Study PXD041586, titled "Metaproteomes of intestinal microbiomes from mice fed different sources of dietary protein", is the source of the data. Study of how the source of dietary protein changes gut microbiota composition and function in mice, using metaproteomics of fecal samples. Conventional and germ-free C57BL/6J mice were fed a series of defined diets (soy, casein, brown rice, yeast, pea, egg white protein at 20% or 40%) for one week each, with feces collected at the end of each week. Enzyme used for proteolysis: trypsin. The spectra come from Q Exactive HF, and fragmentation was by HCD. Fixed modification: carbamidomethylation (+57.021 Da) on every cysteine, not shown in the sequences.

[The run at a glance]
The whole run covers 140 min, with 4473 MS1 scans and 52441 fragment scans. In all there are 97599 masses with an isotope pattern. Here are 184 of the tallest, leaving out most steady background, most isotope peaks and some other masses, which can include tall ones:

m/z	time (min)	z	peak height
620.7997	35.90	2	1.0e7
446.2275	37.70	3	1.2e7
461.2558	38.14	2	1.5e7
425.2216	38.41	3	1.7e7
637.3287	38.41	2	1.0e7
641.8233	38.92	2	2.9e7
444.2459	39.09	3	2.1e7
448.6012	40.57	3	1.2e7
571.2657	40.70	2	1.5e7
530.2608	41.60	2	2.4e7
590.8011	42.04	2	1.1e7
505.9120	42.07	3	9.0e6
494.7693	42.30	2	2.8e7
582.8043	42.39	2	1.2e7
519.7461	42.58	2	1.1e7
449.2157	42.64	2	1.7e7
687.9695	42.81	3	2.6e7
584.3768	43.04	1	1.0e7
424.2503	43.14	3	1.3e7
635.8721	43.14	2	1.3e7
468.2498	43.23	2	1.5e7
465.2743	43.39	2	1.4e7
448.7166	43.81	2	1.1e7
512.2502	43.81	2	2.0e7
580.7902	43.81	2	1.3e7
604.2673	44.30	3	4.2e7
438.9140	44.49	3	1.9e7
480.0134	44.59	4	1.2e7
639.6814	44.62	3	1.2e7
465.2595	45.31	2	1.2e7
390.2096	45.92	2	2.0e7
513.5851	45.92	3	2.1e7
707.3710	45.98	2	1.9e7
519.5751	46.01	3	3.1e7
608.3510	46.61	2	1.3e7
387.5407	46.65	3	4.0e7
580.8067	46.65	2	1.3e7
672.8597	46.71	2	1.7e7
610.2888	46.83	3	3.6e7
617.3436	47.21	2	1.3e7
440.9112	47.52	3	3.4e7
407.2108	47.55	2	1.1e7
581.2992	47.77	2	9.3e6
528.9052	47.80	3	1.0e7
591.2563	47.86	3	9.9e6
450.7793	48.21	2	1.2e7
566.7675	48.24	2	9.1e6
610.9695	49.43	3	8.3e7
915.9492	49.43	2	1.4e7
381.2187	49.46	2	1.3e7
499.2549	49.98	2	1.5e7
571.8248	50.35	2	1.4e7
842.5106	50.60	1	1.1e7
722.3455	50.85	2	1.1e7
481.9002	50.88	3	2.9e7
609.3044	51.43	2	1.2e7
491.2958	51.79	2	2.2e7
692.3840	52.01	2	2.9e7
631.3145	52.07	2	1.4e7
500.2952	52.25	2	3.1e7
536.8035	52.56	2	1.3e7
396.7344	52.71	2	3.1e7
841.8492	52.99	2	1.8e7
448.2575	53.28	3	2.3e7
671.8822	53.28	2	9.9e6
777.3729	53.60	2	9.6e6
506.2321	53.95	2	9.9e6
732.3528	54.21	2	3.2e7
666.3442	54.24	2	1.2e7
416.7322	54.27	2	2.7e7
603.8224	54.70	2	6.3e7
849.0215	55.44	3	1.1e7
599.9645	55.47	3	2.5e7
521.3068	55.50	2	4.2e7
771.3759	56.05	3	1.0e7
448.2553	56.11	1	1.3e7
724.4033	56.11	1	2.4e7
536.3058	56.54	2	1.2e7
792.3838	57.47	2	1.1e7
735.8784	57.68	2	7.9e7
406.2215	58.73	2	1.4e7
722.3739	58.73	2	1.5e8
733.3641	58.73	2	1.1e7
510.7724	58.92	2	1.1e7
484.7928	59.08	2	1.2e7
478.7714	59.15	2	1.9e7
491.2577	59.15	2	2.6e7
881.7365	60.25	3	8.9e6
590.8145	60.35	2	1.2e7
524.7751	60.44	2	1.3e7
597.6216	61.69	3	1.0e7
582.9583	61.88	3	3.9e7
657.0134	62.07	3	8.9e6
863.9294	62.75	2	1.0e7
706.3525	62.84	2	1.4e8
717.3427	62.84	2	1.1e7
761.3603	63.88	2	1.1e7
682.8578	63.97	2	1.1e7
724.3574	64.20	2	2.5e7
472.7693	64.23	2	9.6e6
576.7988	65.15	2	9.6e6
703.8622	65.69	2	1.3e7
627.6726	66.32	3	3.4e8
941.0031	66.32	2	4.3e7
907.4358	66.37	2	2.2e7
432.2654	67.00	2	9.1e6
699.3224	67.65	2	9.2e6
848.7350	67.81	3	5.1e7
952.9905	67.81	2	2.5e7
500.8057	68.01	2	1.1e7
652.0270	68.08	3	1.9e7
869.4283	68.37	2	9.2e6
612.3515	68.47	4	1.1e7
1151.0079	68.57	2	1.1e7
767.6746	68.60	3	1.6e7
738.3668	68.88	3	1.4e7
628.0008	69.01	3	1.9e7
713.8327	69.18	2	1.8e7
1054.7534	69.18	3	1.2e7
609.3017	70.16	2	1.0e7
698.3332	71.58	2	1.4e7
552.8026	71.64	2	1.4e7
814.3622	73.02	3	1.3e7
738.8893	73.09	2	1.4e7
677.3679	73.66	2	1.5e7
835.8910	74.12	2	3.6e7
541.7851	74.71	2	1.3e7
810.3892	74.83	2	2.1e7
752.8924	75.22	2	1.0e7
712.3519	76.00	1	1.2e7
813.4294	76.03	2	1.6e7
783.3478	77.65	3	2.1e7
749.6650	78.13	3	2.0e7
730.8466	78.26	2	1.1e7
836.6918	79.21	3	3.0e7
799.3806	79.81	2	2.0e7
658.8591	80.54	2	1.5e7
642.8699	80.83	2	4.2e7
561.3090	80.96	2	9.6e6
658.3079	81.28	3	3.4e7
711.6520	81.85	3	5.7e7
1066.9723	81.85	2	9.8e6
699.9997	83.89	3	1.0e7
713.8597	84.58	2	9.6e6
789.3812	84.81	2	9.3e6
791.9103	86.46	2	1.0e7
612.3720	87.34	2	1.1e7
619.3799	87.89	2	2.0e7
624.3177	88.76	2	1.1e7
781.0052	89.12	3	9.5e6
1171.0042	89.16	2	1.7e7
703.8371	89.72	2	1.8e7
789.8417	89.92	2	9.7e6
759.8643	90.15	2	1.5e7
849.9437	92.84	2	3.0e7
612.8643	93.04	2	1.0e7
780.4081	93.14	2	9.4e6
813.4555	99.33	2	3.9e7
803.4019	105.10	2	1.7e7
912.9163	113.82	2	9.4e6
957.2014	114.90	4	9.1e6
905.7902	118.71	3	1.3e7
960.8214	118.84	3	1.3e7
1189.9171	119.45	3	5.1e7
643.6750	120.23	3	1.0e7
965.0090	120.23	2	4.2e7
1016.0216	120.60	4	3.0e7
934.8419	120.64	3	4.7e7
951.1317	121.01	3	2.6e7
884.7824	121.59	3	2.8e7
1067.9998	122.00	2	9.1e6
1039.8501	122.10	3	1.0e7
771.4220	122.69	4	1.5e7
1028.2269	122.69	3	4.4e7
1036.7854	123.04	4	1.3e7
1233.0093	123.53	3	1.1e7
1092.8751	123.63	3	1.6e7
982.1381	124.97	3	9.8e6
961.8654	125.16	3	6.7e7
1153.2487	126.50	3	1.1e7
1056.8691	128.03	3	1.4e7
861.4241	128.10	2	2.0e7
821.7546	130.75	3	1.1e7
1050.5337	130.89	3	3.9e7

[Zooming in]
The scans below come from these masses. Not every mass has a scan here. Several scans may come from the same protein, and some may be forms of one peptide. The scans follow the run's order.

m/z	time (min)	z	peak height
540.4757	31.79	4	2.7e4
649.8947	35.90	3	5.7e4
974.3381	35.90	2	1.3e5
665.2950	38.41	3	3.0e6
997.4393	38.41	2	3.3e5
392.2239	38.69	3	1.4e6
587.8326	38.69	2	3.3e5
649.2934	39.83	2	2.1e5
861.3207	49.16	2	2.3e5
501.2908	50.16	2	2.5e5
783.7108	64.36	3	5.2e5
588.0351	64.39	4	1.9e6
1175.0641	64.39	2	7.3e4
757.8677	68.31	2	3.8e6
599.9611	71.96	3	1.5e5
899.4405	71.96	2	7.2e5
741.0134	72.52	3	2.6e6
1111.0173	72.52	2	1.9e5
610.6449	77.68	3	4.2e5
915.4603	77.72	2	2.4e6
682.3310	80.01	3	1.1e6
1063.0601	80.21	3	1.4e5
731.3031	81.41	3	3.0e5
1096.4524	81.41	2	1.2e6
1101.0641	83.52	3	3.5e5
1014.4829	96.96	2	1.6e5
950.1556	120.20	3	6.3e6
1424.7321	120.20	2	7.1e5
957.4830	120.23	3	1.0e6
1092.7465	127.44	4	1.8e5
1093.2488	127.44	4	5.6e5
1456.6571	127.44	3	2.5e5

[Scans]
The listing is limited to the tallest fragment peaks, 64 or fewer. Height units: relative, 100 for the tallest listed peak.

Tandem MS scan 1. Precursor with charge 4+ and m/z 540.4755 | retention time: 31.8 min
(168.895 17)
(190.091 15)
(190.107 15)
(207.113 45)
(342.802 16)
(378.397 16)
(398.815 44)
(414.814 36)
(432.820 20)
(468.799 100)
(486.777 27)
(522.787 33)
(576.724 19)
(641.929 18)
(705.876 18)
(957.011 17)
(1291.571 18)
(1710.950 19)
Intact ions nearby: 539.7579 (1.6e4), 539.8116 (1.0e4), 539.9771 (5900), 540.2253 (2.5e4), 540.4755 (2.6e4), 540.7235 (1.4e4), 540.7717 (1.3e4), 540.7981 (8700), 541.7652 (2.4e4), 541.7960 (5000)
Interpreted peaks: -
Best hit: no reliable match

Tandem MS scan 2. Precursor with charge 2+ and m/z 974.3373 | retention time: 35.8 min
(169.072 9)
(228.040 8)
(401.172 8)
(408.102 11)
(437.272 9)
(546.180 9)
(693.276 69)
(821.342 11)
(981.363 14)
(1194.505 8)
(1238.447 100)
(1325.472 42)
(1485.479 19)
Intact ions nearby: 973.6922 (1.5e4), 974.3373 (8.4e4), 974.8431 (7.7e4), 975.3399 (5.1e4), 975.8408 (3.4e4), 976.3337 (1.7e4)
Interpreted peaks: y5 693.276, y6 +Q 821.342, y7 +C 981.363, y9 +PC 1238.447, y10 +S 1325.472
Best hit: TNSCCSPCCQPTCCR, probable, 90%

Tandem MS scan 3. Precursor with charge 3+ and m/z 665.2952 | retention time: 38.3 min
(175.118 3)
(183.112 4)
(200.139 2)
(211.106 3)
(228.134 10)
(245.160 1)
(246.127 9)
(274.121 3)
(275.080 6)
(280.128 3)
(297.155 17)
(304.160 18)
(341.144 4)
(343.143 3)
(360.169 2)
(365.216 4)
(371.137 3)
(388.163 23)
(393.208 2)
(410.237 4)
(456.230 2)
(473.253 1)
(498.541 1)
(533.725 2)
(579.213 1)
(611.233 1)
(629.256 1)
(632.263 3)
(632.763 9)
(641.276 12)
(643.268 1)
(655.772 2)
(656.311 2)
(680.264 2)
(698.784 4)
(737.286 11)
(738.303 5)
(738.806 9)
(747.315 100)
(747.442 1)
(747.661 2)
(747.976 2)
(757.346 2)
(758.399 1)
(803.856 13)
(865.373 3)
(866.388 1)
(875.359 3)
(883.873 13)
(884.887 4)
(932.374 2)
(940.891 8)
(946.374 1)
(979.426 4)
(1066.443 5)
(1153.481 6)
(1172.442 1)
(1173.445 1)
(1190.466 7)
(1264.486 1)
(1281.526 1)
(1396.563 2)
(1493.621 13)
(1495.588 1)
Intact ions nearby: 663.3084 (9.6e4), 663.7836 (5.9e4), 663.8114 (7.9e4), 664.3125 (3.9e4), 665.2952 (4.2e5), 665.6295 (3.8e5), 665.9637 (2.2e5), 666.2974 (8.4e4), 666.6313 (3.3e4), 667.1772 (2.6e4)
Interpreted peaks: y1 +R 175.118, y2 +E 304.160, y4 +CD 579.213, y5 +T 680.264, y6 +G 737.286, y7 +K 865.373, y8 +N 979.426, y9 +S 1066.443, y9++ 533.725, y10 +S 1153.481, y11 +Q 1281.526, y11++ 641.276, y12 +D 1396.563, y12++ 698.784, y13 +P 1493.621, y13++ 747.315, y14++ +I 803.856, y15++ +C 883.873, y16++ +N 940.891, b2 +IN 228.134, b3 +C 388.163, y11-H2O++ 632.263, y11-NH3++ 632.763, y13-H2O++ 738.303, y13-NH3++ 738.806, y15-NH3++ 875.359, y16-NH3++ 932.374, b2-NH3 211.106, b3-NH3 371.137, a2 200.139, a3 360.169, internal CI-CO 246.127, internal CI 274.121, internal NC 275.080, internal PDQ 341.144
Best hit: INCIPDQSSNKGTCDER, secure, 99%

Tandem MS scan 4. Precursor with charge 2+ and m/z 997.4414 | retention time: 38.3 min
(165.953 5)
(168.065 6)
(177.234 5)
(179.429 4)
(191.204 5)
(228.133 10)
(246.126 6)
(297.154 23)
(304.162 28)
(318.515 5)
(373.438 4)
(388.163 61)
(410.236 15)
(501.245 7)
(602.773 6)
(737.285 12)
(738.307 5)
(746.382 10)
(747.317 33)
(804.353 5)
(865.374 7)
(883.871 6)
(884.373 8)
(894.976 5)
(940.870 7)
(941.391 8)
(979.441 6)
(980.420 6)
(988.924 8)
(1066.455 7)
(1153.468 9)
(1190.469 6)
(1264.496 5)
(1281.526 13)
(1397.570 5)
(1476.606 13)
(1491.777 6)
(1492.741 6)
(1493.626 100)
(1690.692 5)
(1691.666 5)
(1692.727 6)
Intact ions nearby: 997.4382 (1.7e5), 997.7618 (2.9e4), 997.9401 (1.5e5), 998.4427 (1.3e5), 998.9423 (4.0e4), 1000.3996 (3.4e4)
The same neutral mass as scan 3, in a different charge state and at about the same time. Recurring here: scan 3's y7, y8, y9, y10, y11, y13, y13++ and y15++.
Interpreted peaks: y2 +ER 304.162, y6 737.285, y7 +K 865.374, y8 +N 979.441, y9 +S 1066.455, y10 +S 1153.468, y11 +Q 1281.526, y13 +PD 1493.626, y13++ 747.317, y15++ +CI 883.871, b2 +IN 228.133, b3 +C 388.163, b4 +I 501.245, b15 1690.692, y13-NH3 1476.606, y13-H2O++ 738.307, precursor-NH3++ 988.924, y15++ 13C 884.373
Best hit: INCIPDQSSNKGTCDER, secure, 99%

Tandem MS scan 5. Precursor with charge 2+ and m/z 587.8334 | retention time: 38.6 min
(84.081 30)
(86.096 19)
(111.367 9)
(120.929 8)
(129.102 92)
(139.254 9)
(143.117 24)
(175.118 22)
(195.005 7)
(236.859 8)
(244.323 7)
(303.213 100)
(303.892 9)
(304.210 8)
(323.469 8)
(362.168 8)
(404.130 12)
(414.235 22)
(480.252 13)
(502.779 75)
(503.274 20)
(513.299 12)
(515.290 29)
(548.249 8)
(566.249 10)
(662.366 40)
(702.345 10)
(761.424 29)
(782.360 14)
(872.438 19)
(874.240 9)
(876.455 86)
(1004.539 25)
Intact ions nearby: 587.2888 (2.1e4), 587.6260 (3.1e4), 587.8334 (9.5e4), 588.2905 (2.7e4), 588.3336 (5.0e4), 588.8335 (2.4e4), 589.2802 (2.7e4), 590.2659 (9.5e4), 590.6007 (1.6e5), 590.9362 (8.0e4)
Interpreted peaks: y1 +R 175.118, y2 +K 303.213, y4 +PD 515.290, y5 +F 662.366, y6 +V 761.424, y7 +D 876.455, y8 +K 1004.539, y8++ 502.779, b4 414.235, b5 +V 513.299, b8 +FPD 872.438, a2 143.117, internal DVF 362.168, K-NH3 immonium 84.081
Best hit: AVKDVFPDKR, secure, 99%

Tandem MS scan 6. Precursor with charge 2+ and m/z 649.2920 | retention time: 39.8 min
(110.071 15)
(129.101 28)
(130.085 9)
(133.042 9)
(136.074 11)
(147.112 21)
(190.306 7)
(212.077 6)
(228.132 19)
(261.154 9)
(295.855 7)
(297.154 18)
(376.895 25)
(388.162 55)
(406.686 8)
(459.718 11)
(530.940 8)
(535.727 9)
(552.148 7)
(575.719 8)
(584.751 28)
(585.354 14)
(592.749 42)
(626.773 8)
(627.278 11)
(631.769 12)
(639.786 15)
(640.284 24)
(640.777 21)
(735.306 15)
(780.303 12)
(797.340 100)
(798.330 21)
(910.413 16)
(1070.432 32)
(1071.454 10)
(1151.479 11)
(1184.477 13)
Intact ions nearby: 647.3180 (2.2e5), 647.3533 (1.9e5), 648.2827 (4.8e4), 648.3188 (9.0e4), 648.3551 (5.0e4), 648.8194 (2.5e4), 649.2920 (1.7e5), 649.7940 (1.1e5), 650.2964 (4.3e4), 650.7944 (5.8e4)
Relative to scan 3, the neutral mass is about 696.29 Da lighter. Recurring here: scan 3's b2 and b3. Shifted by that mass, divided by the ion's charge: scan 3's y13 to 797.340 (y7 here), y15++ to 535.727 (y9++ here), y16++ to 592.749 (y10++ here).
Interpreted peaks: y1 +K 147.112, y2 +N 261.154, y7 797.340, y8 +I 910.413, y9 +C 1070.432, y9++ 535.727, y10 +N 1184.477, y10++ 592.749, b2 +IN 228.132, b3 +C 388.162, b6 +IPD[+21.9819] 735.306, b10 1151.479, y1-H2O 129.101, y1-NH3 130.085, y7-NH3 780.303, precursor-H2O++ 640.284, precursor-NH3++ 640.777, C(cam) immonium 133.042
Best hit: INCIPDQSSNK, carrying a sodium ion in place of a proton (+21.982 Da) at an undetermined site, probable, 90%

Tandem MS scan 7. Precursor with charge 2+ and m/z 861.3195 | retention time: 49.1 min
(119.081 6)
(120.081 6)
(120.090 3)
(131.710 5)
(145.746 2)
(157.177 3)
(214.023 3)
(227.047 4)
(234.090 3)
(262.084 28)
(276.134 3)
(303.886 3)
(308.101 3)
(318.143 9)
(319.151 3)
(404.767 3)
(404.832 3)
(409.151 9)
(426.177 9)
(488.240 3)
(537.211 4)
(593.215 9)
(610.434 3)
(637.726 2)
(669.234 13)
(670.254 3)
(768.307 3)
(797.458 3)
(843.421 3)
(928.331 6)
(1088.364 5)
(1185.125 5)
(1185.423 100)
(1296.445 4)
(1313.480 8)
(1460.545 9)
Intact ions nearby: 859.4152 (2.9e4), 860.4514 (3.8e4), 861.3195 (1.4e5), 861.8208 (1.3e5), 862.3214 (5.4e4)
Interpreted peaks: y5 669.234, y6 +V 768.307, y7 +C 928.331, y8 +C 1088.364, y9 +P 1185.423, y9++ 593.215, y10 +Q 1313.480, y11 +F 1460.545, b2 +TC 262.084, b3 +F 409.151, b4 +Q 537.211, y10-NH3 1296.445, a2 234.090, internal FQ 276.134, F immonium 120.081
Best hit: TCFQPCCVSSCCR, secure, 99%

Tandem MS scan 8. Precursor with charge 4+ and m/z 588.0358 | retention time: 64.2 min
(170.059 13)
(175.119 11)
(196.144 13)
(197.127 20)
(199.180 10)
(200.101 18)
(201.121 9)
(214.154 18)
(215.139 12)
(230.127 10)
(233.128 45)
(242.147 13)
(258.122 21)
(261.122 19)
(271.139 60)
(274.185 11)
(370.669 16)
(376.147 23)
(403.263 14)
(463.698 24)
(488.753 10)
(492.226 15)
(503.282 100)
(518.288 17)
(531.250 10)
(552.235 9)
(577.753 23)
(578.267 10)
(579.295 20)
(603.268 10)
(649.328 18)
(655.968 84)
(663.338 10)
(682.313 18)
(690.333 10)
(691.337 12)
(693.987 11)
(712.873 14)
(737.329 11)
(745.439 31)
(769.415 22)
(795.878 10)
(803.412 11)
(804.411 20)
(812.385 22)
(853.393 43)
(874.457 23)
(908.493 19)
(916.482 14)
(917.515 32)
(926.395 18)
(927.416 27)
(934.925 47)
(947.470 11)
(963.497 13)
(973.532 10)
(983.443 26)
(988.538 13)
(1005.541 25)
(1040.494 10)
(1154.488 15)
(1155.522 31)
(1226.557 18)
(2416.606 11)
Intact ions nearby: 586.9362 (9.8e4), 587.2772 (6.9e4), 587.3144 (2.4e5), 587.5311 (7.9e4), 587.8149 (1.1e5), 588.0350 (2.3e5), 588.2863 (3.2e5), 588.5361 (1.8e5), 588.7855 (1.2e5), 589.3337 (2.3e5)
Interpreted peaks: y3 +QKK 403.263, y4 +D 518.288, y5 +M 649.328, y6 +Y 812.385, y7 +D 927.416, y8 +I 1040.494, y9 +D 1155.522, y9++ 578.267, y10 +A 1226.557, y11++ +H 682.313, y13++ +VQ 795.878, y14++ +D 853.393, y15++ +Y 934.925, y16++ +P 983.443, y16+++ 655.968, b3 +AAQ 271.139, y12-H2O++ 737.329, y15-NH3++ 926.395, internal PYD 376.147, internal PYDVQ 603.268
Best hit: AAQLPYDVQHADIDYMDQKK, secure, 99%

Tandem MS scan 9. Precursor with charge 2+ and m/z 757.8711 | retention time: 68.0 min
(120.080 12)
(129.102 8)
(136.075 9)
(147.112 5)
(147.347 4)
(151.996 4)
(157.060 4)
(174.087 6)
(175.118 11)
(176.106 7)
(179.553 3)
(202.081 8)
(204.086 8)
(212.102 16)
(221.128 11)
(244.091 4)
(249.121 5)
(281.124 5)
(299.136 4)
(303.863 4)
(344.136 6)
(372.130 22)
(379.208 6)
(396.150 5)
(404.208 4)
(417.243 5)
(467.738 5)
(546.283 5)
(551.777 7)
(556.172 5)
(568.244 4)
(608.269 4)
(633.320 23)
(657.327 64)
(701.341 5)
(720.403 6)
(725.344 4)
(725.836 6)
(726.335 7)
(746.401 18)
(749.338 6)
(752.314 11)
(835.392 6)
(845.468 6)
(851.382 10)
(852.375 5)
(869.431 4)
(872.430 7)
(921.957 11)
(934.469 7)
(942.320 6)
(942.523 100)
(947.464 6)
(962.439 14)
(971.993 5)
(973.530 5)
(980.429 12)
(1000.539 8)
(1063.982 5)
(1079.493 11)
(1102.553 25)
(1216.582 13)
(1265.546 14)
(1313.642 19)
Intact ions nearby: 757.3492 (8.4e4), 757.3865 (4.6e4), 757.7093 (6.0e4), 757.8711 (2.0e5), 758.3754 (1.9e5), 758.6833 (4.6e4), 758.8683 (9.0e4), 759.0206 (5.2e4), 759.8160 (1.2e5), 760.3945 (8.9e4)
Interpreted peaks: y1 +R 175.118, y3 +LE 417.243, y4 +E 546.283, y5 +S 633.320, y6 +L 746.401, y7 +V 845.468, y8 +P 942.523, y9 +C 1102.553, y9++ 551.777, y10 +N 1216.582, y11 +P 1313.642, y11++ 657.327, b2 +NS 202.081, b3 +P 299.136, b3-H2O 281.124, b4-NH3 396.150, b5-NH3 556.172, a2 174.087, internal PN 212.102, internal PNC 372.130
Best hit: NSPNCPVLSELER, secure, 99%

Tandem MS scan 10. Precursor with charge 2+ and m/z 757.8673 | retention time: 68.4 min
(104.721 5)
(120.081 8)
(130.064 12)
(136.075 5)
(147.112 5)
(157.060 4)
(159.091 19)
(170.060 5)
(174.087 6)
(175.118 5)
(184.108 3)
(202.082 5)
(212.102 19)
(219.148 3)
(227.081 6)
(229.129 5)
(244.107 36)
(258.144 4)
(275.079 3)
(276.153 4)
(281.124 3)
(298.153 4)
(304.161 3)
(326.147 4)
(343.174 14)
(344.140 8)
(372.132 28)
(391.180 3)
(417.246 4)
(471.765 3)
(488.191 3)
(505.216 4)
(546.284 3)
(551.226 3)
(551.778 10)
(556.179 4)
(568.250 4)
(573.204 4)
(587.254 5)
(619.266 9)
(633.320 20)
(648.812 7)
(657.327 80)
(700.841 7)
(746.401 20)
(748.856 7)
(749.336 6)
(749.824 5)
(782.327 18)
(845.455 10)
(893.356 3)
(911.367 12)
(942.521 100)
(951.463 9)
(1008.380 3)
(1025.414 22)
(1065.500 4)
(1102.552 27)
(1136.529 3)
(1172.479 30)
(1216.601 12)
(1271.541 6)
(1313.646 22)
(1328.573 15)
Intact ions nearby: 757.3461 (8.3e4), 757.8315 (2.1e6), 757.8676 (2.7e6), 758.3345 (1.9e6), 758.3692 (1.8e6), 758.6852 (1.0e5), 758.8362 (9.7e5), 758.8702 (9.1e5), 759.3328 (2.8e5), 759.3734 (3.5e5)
Same precursor as scan 9 and at about the same time. Shared peaks include scan 9's y5, y6, y8, y9, y9++, y10, y11 and y11++.
Interpreted peaks: y1 +R 175.118, y2 +E 304.161, y3 +L 417.246, y4 +E 546.284, y5 +S 633.320, y6 +L 746.401, y8 +PV 942.521, y8++ 471.765, y9 +C 1102.552, y9++ 551.778, y10 +N 1216.601, y11 +P 1313.646, y11++ 657.327, y12++ +S 700.841, b2 +NS 202.082, b5 +PNC 573.204, y11-NH3++ 648.812, b3-H2O 281.124, b5-NH3 556.179, a2 174.087, precursor-H2O++ 748.856, internal PN-CO 184.108, internal PN 212.102, internal NC 275.079, internal PNC 372.132, internal PNCPV 568.250
Best hit: NSPNCPVLSELER, secure, 99%

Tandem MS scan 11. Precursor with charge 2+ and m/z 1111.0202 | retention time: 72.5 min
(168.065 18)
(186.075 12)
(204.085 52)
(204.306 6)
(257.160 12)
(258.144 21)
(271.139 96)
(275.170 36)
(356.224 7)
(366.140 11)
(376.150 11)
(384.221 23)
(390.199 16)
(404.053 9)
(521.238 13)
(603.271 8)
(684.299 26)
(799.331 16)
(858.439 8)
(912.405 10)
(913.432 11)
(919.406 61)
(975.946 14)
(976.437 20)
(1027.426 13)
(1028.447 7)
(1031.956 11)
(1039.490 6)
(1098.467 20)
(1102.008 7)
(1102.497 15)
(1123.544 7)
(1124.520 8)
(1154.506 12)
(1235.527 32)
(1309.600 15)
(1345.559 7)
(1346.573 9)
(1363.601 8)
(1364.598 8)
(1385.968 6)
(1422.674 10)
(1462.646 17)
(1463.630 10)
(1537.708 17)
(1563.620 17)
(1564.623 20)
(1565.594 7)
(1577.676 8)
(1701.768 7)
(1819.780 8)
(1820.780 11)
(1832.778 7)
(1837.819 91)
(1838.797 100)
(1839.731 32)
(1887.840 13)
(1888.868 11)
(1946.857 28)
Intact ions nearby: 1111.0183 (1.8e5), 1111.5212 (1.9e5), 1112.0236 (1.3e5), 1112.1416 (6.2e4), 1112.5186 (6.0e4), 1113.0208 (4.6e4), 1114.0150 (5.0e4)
Compared with scan 8, the neutral mass is about 128.09 Da lighter. The peaks in common include that scan's b3. Moved by the same mass: scan 8's y3 to 275.170 (y2 here), y4 to 390.199 (y3 here), y5 to 521.238 (y4 here), y6 to 684.299 (y5 here), y7 to 799.331 (y6 here).
Interpreted peaks: y2 +QK 275.170, y3 +D 390.199, y4 +M 521.238, y5 +Y 684.299, y6 +D 799.331, y7 +I 912.405, y8 +D 1027.426, y9 +A 1098.467, y10 +H 1235.527, y11 +Q 1363.601, y12 +V 1462.646, y13 +D 1577.676, y15 +PY 1837.819, y15++ 919.406, y16++ +L 975.946, b3 +AAQ 271.139, b4 +L 384.221, b8 858.439, b10 +QH 1123.544, b12 +AD 1309.600, b13 +I 1422.674, b14 +D 1537.708, b17 +YMD 1946.857, y2-H2O 257.160, y2-NH3 258.144, y11-H2O 1345.559, y11-NH3 1346.573, y15-H2O 1819.780, y15-NH3 1820.780, a4 356.224, precursor-H2O++ 1102.008, precursor-NH3++ 1102.497, internal PYD 376.150, internal PYDVQ 603.271, y11 13C 1364.598
Best hit: AAQLPYDVQHADIDYMDQK, secure, 99%

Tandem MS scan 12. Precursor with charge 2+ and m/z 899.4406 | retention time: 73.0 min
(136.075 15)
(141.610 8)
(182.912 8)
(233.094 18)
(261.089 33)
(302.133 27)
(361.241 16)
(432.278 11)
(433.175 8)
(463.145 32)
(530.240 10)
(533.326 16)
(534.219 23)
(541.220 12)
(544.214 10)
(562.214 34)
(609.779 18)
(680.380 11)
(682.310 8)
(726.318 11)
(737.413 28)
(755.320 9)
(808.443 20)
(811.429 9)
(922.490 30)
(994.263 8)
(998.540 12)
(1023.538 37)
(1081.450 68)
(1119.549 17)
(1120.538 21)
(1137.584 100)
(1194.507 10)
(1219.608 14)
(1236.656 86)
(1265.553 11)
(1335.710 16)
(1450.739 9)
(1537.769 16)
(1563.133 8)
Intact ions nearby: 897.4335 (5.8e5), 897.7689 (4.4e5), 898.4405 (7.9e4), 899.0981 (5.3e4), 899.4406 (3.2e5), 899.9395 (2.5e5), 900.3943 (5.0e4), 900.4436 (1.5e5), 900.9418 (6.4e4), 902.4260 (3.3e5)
Interpreted peaks: y3 +TLK 361.241, y4 +A 432.278, y5 +T 533.326, y7 +GF 737.413, y8 +A 808.443, y9 +N 922.490, y10 +T 1023.538, y11 +N 1137.584, y12 +V 1236.656, y13 +V 1335.710, y14 +D 1450.739, y15 +S 1537.769, b2 +ME 261.089, b4 +SD 463.145, b5 +V 562.214, b12 1265.553, y11-NH3 1120.538, y12-NH3 1219.608, a2 233.094, a5 534.219, internal SDV 302.133
Best hit: MESDVVNTNAGFTATLK, secure, 99%

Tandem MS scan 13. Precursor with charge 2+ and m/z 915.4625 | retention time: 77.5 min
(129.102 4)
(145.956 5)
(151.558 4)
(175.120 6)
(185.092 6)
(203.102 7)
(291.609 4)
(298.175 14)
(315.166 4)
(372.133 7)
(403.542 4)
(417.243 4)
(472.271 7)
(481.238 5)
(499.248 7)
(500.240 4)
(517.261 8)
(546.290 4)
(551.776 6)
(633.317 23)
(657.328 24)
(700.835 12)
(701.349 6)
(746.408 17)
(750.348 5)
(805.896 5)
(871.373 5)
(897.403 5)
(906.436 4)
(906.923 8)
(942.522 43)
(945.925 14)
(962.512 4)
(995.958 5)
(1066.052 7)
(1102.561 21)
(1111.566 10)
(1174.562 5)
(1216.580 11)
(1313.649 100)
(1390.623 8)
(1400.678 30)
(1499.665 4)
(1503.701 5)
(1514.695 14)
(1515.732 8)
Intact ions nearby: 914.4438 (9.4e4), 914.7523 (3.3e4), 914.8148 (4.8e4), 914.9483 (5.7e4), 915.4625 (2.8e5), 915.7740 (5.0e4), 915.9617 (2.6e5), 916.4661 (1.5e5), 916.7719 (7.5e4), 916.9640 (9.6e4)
Against scan 9, the neutral mass is about 315.18 Da heavier. Shared peaks include scan 9's y5, y6, y8, y9, y9++, y10, y11 and y11++. Moved by the same mass: scan 9's b2 to 517.261 (b5 here).
Interpreted peaks: y1 +R 175.120, y3 +LE 417.243, y4 +E 546.290, y5 +S 633.317, y6 +L 746.408, y8 +PV 942.522, y9 +C 1102.561, y9++ 551.776, y10 +N 1216.580, y11 +P 1313.649, y11++ 657.328, y12 +S 1400.678, y12++ 700.835, b2 +TT 203.102, b5 +LNS 517.261, y14-NH3++ 805.896, b2-H2O 185.092, b3-H2O 298.175, b5-H2O 499.248, b5-NH3 500.240, b8-NH3 871.373, precursor-H2O++ 906.436, internal LNS 315.166, internal PNC 372.133
Best hit: TTLNSPNCPVLSELER, probable, 90%

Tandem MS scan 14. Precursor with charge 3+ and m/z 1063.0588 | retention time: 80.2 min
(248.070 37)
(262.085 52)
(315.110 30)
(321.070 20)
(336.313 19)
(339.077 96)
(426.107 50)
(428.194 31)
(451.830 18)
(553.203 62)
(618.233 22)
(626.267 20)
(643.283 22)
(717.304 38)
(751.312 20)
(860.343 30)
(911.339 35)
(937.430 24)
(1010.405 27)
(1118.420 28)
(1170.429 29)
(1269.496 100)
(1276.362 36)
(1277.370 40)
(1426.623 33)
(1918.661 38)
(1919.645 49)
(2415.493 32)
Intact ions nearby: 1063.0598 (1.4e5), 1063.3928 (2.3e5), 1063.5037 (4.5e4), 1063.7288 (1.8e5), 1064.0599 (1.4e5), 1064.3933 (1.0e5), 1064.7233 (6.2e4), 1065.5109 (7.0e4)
Interpreted peaks: y2 +CC 339.077, y3 +S 426.107, y11 1276.362, y17 1918.661, b2 +TC 262.085, b4 +YQ 553.203, b6 +PT 751.312, b7 +C 911.339, b8 +V 1010.405, b9 +C 1170.429, b10 +V 1269.496, internal CS 248.070, internal PGC 315.110, internal PGCL 428.194, internal PTCVC 618.233, internal PGCLSQ 643.283, internal PTCVCV 717.304, y11 13C 1277.370
Best hit: TCYQPTCVCVPGCLSQGCGSNCSQSCC, probable, 90%

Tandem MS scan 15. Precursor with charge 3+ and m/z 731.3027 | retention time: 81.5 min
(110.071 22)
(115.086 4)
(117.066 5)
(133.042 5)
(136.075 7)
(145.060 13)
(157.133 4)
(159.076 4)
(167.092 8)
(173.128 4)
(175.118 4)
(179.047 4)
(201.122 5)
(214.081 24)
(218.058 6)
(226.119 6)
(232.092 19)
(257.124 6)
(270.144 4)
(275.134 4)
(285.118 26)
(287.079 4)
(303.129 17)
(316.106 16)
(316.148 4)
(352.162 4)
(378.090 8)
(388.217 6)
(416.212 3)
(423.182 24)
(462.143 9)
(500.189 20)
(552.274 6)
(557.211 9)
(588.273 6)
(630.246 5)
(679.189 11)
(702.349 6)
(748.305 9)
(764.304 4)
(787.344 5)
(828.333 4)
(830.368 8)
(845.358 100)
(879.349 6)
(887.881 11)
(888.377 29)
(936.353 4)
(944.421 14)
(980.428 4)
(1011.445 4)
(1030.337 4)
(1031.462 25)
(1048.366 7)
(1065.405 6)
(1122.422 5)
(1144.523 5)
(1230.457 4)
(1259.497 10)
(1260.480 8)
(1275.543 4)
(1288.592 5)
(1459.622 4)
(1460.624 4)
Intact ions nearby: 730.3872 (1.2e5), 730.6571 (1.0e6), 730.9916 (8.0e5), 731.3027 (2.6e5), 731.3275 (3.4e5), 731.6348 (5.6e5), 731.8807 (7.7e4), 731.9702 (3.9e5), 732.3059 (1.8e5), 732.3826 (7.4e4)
Interpreted peaks: y1 +R 175.118, y4 +YYS 588.273, y5 +C 748.305, y6 +P 845.358, y6++ 423.182, y7 +V 944.421, y8 +S 1031.462, y9 +I 1144.523, y11 +GS 1288.592, b2 +GC 218.058, b3 +C 378.090, b5 +WD 679.189, b9 1048.366, y6-NH3 828.333, b9-H2O 1030.337, b11-H2O 1230.457, internal CWD 462.143, C(cam) immonium 133.042, Y immonium 136.075
Best hit: GCCWDPQGSISVPCYYSR, secure, 99%

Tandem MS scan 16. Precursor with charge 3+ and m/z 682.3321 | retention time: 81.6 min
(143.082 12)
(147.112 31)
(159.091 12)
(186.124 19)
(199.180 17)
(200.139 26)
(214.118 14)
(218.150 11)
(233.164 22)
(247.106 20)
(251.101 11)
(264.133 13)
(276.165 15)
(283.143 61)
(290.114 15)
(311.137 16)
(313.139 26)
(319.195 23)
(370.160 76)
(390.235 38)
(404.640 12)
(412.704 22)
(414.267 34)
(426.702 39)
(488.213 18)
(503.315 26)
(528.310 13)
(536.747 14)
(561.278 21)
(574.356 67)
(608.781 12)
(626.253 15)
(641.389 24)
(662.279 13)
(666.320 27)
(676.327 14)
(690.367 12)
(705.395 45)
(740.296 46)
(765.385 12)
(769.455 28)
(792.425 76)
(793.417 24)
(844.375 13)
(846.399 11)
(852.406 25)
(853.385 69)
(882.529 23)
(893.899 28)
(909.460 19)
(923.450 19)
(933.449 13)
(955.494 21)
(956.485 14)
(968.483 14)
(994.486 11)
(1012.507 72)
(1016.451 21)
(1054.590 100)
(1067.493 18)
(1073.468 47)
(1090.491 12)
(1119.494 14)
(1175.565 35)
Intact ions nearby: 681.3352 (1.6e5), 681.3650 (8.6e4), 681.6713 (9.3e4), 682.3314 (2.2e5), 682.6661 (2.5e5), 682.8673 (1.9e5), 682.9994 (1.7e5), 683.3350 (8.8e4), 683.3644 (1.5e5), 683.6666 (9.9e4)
Interpreted peaks: y1 +K 147.112, y2 +A 218.150, y3 +T 319.195, y4 +A 390.235, y5 +I 503.315, y6 +A 574.356, y7 +M 705.395, y8 +S 792.425, y9 +Y 955.494, y10 +G 1012.507, y11 +Y 1175.565, b9 1090.491, y2-H2O 200.139, y10-H2O 994.486, b4-H2O 488.213, b5-NH3 626.253, b5-H2O++ 313.139, b6-NH3 740.296, b6-H2O++ 370.160, b7-H2O 852.406, b7-NH3 853.385, b7-H2O++ 426.702, b8-NH3 1016.451, b9-NH3 1073.468, b9-H2O++ 536.747, b11-NH3++ 662.279, a2 264.133, precursor-H2O+++ 676.327, internal YS 251.101, internal SMA 290.114
Best hit: QYDVHNLYGYSMAIATAK, secure, 99%

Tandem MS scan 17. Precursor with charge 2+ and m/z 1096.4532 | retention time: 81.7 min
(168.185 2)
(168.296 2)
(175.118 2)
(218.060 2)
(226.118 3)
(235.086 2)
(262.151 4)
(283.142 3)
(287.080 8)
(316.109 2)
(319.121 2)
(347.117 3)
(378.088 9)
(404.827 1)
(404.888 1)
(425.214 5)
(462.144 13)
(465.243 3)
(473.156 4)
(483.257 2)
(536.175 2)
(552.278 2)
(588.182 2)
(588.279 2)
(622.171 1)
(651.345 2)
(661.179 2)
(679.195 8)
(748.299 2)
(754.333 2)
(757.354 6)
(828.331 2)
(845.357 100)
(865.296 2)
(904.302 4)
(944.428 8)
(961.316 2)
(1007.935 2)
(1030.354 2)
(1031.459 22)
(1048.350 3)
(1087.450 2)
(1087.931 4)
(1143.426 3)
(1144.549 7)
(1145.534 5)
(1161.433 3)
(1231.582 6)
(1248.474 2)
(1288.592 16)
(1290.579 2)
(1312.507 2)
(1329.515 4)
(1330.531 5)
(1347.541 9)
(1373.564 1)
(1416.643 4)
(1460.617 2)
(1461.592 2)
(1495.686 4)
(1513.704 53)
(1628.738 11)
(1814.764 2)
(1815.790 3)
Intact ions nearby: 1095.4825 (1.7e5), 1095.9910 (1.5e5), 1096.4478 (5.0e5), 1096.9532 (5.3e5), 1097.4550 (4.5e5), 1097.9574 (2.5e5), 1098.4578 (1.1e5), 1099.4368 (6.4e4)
Same neutral mass as scan 15, in a different charge state and at about the same time. Shared peaks include scan 15's b9, y1, y4, y5, y6, y7, y8 and y11.
Interpreted peaks: y1 +R 175.118, y2 +S 262.151, y3 +Y 425.214, y4 +Y 588.279, y5 +C 748.299, y6 +P 845.357, y7 +V 944.428, y8 +S 1031.459, y9 +I 1144.549, y10 +S 1231.582, y11 +G 1288.592, y12 +Q 1416.643, y13 +P 1513.704, y13++ 757.354, y14 +D 1628.738, b2 +GC 218.060, b3 +C 378.088, b5 +WD 679.195, b7 +PQ 904.302, b8 +G 961.316, b9 +S 1048.350, b10 +I 1161.433, b11 +S 1248.474, b12 +V 1347.541, y6-NH3 828.331, y13-H2O 1495.686, b5-H2O 661.179, b9-H2O 1030.354, b10-H2O 1143.426, b12-H2O 1329.515, b12-NH3 1330.531, precursor-H2O++ 1087.450, precursor-NH3++ 1087.931, internal PQ 226.118, internal PQG 283.142, internal CW-CO 319.121, internal CW 347.117, internal CWD 462.144, internal PQGSI 483.257, internal CCWD 622.171
Best hit: GCCWDPQGSISVPCYYSR, secure, 99%

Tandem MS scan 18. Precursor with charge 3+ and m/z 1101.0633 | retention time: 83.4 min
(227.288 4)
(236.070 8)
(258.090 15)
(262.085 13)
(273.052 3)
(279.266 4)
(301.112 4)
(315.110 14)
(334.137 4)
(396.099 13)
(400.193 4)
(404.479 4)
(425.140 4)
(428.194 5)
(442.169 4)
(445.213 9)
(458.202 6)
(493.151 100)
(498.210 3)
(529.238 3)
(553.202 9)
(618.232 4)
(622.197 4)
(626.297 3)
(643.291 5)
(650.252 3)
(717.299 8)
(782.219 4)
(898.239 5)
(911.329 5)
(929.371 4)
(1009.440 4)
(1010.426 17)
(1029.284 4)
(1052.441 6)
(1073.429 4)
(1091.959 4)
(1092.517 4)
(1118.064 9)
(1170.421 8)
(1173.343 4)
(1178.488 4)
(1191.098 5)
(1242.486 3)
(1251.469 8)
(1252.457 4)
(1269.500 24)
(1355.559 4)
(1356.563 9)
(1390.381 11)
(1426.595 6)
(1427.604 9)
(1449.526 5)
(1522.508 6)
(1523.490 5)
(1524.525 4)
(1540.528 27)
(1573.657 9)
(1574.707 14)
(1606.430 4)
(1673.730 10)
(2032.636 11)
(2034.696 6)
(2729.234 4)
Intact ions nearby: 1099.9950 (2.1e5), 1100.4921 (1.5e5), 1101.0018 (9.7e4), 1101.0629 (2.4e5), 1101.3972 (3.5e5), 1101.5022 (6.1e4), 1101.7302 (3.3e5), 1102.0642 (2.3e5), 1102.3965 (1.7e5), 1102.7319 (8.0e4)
Interpreted peaks: y2 +GC 236.070, y3 +C 396.099, y4 +P 493.151, y5 +E 622.197, y6 +C 782.219, y8 +SC 1029.284, y10 +GS 1173.343, y12 +GC 1390.381, y18 2032.636, b2 +TC 262.085, b3 +Y 425.140, b4 +Q 553.202, b5 +P 650.252, b7 +TC 911.329, b8 +V 1010.426, b9 +C 1170.421, b10 +V 1269.500, b10-H2O 1251.469, b10-NH3 1252.457, internal PC 258.090, internal PGC 315.110, internal PGCL 428.194, internal PTCV 458.202, internal PTCVC 618.232, internal PTCVCV 717.299
Best hit: TCYQPTCVCVPGCLSQGCGSSCCEPCGC, secure, 99%

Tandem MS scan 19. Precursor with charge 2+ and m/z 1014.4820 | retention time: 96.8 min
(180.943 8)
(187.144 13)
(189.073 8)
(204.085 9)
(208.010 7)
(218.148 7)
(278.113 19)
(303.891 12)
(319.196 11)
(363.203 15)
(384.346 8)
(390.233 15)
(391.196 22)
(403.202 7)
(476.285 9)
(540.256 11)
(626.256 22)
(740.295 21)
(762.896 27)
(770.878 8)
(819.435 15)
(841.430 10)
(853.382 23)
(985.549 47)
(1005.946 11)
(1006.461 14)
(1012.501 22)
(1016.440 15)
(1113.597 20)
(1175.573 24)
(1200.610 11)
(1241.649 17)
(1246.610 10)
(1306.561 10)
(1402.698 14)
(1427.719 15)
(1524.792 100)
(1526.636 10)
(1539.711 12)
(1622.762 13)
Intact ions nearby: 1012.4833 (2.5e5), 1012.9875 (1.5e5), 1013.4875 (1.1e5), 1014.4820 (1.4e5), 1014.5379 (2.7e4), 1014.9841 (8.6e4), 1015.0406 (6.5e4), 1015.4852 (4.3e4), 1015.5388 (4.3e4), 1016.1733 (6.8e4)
Against scan 16, the neutral mass is about 17.03 Da lighter. Shared peaks include that scan's y2, y3, y4, y10 and y11.
Interpreted peaks: y2 +AK 218.148, y3 +T 319.196, y4 +A 390.233, y10 1012.501, y11 +Y 1175.573, y13 +NL 1402.698, b5 626.256, b6 +N 740.295, b7 +L 853.382, b8 +Y 1016.440, internal NLY 391.196, internal SMAI 403.202
Best hit: [-17.0265]-QYDVHNLYGYSMAIATAK, probable, 90%

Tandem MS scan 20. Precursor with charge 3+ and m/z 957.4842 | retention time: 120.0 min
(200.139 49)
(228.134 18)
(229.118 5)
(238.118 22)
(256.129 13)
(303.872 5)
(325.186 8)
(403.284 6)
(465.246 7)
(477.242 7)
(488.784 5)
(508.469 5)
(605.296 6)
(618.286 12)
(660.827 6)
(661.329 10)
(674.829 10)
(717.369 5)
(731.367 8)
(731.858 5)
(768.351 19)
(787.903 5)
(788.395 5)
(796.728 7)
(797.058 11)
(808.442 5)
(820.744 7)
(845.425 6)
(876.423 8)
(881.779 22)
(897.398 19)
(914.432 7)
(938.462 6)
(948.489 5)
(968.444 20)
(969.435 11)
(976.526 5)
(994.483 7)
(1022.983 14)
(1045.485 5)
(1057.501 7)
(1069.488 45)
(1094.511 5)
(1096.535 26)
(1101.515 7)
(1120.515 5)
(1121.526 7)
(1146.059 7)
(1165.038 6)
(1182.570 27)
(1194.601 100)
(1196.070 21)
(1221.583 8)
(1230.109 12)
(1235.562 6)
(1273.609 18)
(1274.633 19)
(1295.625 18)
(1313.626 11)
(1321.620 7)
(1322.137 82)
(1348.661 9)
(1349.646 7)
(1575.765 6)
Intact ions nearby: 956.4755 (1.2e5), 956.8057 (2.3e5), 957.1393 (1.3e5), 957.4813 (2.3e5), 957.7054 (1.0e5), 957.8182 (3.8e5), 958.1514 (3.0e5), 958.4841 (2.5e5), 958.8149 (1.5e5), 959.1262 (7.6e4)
Interpreted peaks: y4 477.242, y5 +Q 605.296, y6 +Y 768.351, y7 +E 897.398, y8 +A 968.444, y9 +T 1069.488, y10 +L 1182.570, y17++ 994.483, y18++ +G 1022.983, y19++ +F 1096.535, y20++ +V 1146.059, y21++ +P 1194.601, y22++ +A 1230.109, y23++ +S 1273.609, y24++ +P 1322.137, b2 +NL 228.134, b3 +P 325.186, b13 1348.661, b15 +NI 1575.765, y22-NH3++ 1221.583, y24-NH3++ 1313.626, b5-H2O 465.246, b8-H2O 808.442, a2 200.139, internal PSA-H2O 238.118, internal PSA 256.129
Best hit: NLPSAPVFGNSIENILLTAEYQTSNR + a sodium ion in place of a proton (+21.982 Da) (site open), probable, 90%

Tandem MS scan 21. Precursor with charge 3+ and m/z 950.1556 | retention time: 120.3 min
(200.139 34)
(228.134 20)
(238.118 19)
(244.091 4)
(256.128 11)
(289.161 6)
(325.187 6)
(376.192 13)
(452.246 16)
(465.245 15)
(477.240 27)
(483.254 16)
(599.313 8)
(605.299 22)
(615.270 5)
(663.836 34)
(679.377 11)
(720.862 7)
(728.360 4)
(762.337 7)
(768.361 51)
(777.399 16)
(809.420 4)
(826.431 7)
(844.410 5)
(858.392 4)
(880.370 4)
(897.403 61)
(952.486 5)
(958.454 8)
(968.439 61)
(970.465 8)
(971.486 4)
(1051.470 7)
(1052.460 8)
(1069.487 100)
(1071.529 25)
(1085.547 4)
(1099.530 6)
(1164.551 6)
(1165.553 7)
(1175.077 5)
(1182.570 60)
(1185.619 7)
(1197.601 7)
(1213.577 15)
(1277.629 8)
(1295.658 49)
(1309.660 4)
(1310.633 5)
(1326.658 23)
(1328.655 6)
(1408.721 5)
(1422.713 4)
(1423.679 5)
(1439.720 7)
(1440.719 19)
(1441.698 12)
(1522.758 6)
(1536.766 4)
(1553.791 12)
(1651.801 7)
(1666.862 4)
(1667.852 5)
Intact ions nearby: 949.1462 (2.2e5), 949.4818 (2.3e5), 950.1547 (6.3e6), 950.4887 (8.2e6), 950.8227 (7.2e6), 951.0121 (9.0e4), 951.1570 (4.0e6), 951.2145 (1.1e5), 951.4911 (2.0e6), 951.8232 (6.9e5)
Against scan 20, the neutral mass is about 21.99 Da lighter. Shared peaks include that scan's b3, y4, y5, y6, y7, y8, y9 and y10. Shifted by that mass, divided by the ion's charge: that scan's b13 to 1326.658, b15 to 1553.791, y19++ to 1085.547.
Interpreted peaks: y2 +NR 289.161, y3 +S 376.192, y4 +T 477.240, y5 +Q 605.299, y6 +Y 768.361, y7 +E 897.403, y8 +A 968.439, y9 +T 1069.487, y10 +L 1182.570, y11 +L 1295.658, y12 +I 1408.721, y14 +EN 1651.801, y19++ 1085.547, b2 +NL 228.134, b3 +P 325.187, b5 +SA 483.254, b7 +PV 679.377, b8 +F 826.431, b13 1326.658, b14 +N 1440.719, b15 +I 1553.791, b16 +L 1666.862, y7-NH3 880.370, y9-H2O 1051.470, y9-NH3 1052.460, y10-H2O 1164.551, y10-NH3 1165.553, y11-H2O 1277.629, y21-NH3++ 1175.077, b5-H2O 465.245, b8-NH3 809.420, b14-H2O 1422.713, b14-NH3 1423.679, b15-NH3 1536.766, a2 200.139, internal PSA-H2O 238.118, internal EN 244.091, internal PSA 256.128, internal PSAPV 452.246, internal PSAPVF 599.313, b16 13C 1667.852
Best hit: NLPSAPVFGNSIENILLTAEYQTSNR, secure, 99%

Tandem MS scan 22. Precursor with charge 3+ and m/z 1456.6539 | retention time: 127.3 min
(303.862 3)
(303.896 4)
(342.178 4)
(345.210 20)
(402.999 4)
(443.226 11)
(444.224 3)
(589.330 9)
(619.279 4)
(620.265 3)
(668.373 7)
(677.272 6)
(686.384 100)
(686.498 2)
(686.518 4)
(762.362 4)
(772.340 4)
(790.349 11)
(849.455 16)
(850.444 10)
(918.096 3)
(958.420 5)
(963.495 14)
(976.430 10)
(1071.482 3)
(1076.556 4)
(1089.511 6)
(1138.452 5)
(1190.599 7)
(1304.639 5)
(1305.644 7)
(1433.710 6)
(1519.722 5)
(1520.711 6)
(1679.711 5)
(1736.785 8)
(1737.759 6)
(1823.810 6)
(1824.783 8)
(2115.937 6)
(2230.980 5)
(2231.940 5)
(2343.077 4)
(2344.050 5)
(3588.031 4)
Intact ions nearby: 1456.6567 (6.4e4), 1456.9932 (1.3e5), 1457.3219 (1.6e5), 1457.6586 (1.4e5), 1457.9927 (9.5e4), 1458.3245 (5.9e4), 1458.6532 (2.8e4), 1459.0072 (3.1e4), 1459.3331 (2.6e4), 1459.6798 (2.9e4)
Interpreted peaks: y3 +TPK 345.210, y5 +PF 589.330, y6 +P 686.384, y7 +Y 849.455, y8 +N 963.495, y9 +L 1076.556, y10 +N 1190.599, y11 +N 1304.639, y13 +SQ 1519.722, y15 +GC 1736.785, y16 +S 1823.810, y21 2343.077, b5 620.265, b6 +G 677.272, b7 +I 790.349, b8 +W 976.430, b9 +I 1089.511, y6-H2O 668.373, b7-H2O 772.340, b8-H2O 958.420, a7 762.362, internal PPF 342.178, internal PPFT 443.226, y11 13C 1305.644
Best hit: EVEFDGIWIDMNEVSNFIDGSFSGCSQNNLNYPPFTPK, probable, 90%

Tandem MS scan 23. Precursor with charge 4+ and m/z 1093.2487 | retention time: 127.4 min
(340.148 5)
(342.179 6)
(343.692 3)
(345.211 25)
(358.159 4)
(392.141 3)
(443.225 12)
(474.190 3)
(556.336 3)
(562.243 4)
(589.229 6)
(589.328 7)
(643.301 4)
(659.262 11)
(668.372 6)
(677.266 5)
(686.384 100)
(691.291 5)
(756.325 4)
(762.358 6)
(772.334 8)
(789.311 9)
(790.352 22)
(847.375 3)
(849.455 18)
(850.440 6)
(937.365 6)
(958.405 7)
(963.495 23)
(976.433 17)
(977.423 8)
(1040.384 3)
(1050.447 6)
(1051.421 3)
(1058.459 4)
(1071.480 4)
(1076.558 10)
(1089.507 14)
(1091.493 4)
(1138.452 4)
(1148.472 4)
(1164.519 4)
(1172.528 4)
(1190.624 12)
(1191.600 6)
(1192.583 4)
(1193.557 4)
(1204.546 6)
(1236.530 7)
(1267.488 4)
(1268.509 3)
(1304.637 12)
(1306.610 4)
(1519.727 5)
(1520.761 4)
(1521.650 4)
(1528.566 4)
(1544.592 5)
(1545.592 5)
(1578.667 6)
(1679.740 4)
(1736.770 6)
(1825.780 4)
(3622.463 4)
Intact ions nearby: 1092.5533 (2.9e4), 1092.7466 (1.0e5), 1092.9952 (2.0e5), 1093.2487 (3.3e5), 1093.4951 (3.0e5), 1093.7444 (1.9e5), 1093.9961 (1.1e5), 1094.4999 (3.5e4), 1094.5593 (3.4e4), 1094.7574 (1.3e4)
Interpreted peaks: y3 +TPK 345.211, y5 +PF 589.328, y6 +P 686.384, y6++ 343.692, y7 +Y 849.455, y8 +N 963.495, y9 +L 1076.558, y10 +N 1190.624, y11 +N 1304.637, y13 +SQ 1519.727, y14 +C 1679.740, y15 +G 1736.770, b3 +EVE 358.159, b6 +FDG 677.266, b7 +I 790.352, b8 +W 976.433, b9 +I 1089.507, b10 +D 1204.546, b13 +MNE 1578.667, y6-H2O 668.372, y17-NH3++ 977.423, b3-H2O 340.148, b6-H2O 659.262, b7-H2O 772.334, b8-H2O 958.405, a7 762.358, internal PPF 342.179, internal EFD 392.141, internal PPFT 443.225
Best hit: EVEFDGIWIDMNEVSNFIDGSFSGCSQNNLNYPPFTPK via the M+2 peak, probable, 85%

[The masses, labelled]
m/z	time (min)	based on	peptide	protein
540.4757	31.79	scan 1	not assigned	-
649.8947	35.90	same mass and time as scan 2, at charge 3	TNSCCSPCCQPTCCR	Krtap9-21 (or a close relative), a contaminant
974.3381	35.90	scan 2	TNSCCSPCCQPTCCR	Krtap9-21 (or a close relative), a contaminant
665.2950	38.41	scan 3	INCIPDQSSNKGTCDER	Mgam
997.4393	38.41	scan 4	INCIPDQSSNKGTCDER	Mgam
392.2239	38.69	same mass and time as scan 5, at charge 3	AVKDVFPDKR	Mgam
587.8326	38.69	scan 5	AVKDVFPDKR	Mgam
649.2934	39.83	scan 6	INCIPDQSSNK, carrying a sodium ion in place of a proton (+21.982 Da) at an undetermined site	Mgam
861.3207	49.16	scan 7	TCFQPCCVSSCCR	Krtap9-21 (or a close relative), a contaminant
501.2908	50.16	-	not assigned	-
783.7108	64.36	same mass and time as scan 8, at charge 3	AAQLPYDVQHADIDYMDQKK	Mgam
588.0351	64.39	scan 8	AAQLPYDVQHADIDYMDQKK	Mgam
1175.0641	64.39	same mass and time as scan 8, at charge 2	AAQLPYDVQHADIDYMDQKK	Mgam
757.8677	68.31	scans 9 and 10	NSPNCPVLSELER	Mgam
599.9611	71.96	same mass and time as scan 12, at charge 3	MESDVVNTNAGFTATLK	Mgam
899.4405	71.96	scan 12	MESDVVNTNAGFTATLK	Mgam
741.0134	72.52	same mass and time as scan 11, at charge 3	AAQLPYDVQHADIDYMDQK	Mgam
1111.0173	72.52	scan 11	AAQLPYDVQHADIDYMDQK	Mgam
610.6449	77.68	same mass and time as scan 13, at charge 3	TTLNSPNCPVLSELER	Mgam
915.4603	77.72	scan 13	TTLNSPNCPVLSELER	Mgam
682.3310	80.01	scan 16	QYDVHNLYGYSMAIATAK	Mgam
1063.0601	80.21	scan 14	TCYQPTCVCVPGCLSQGCGSNCSQSCC	a variant or close relative of Krtap9-21, a contaminant
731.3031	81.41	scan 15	GCCWDPQGSISVPCYYSR	Mgam
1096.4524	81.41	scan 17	GCCWDPQGSISVPCYYSR	Mgam
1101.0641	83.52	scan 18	TCYQPTCVCVPGCLSQGCGSSCCEPCGC	Krtap9-21 (or a close relative), a contaminant
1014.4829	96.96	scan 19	[-17.0265]-QYDVHNLYGYSMAIATAK	Mgam
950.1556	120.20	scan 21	NLPSAPVFGNSIENILLTAEYQTSNR	Mgam
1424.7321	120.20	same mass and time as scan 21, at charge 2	NLPSAPVFGNSIENILLTAEYQTSNR	Mgam
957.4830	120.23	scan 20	NLPSAPVFGNSIENILLTAEYQTSNR, carrying a sodium ion in place of a proton (+21.982 Da) at an undetermined site	Mgam
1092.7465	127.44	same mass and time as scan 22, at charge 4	EVEFDGIWIDMNEVSNFIDGSFSGCSQNNLNYPPFTPK	Mgam
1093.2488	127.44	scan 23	EVEFDGIWIDMNEVSNFIDGSFSGCSQNNLNYPPFTPK via the M+2 peak	Mgam
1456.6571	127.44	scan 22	EVEFDGIWIDMNEVSNFIDGSFSGCSQNNLNYPPFTPK	Mgam

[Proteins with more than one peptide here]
- Scans 2, 7, 14 and 18: 4 peptides of Keratin associated protein 9-21 (Krtap9-21, A2A4M2, Mus musculus), a common contaminant or of its close relatives.
- Scans 3, 4, 5, 6, 8, 9, 10, 11, 12, 13, 15, 16, 17, 19, 20, 21, 22 and 23: 12 peptides of Sucrase-isomaltase, intestinal (Mgam, A0A571BF69, Mus musculus). These scans cover residues 58-108, 114-156, 376-395, 494-531 and 553-580 of its 3616 residues.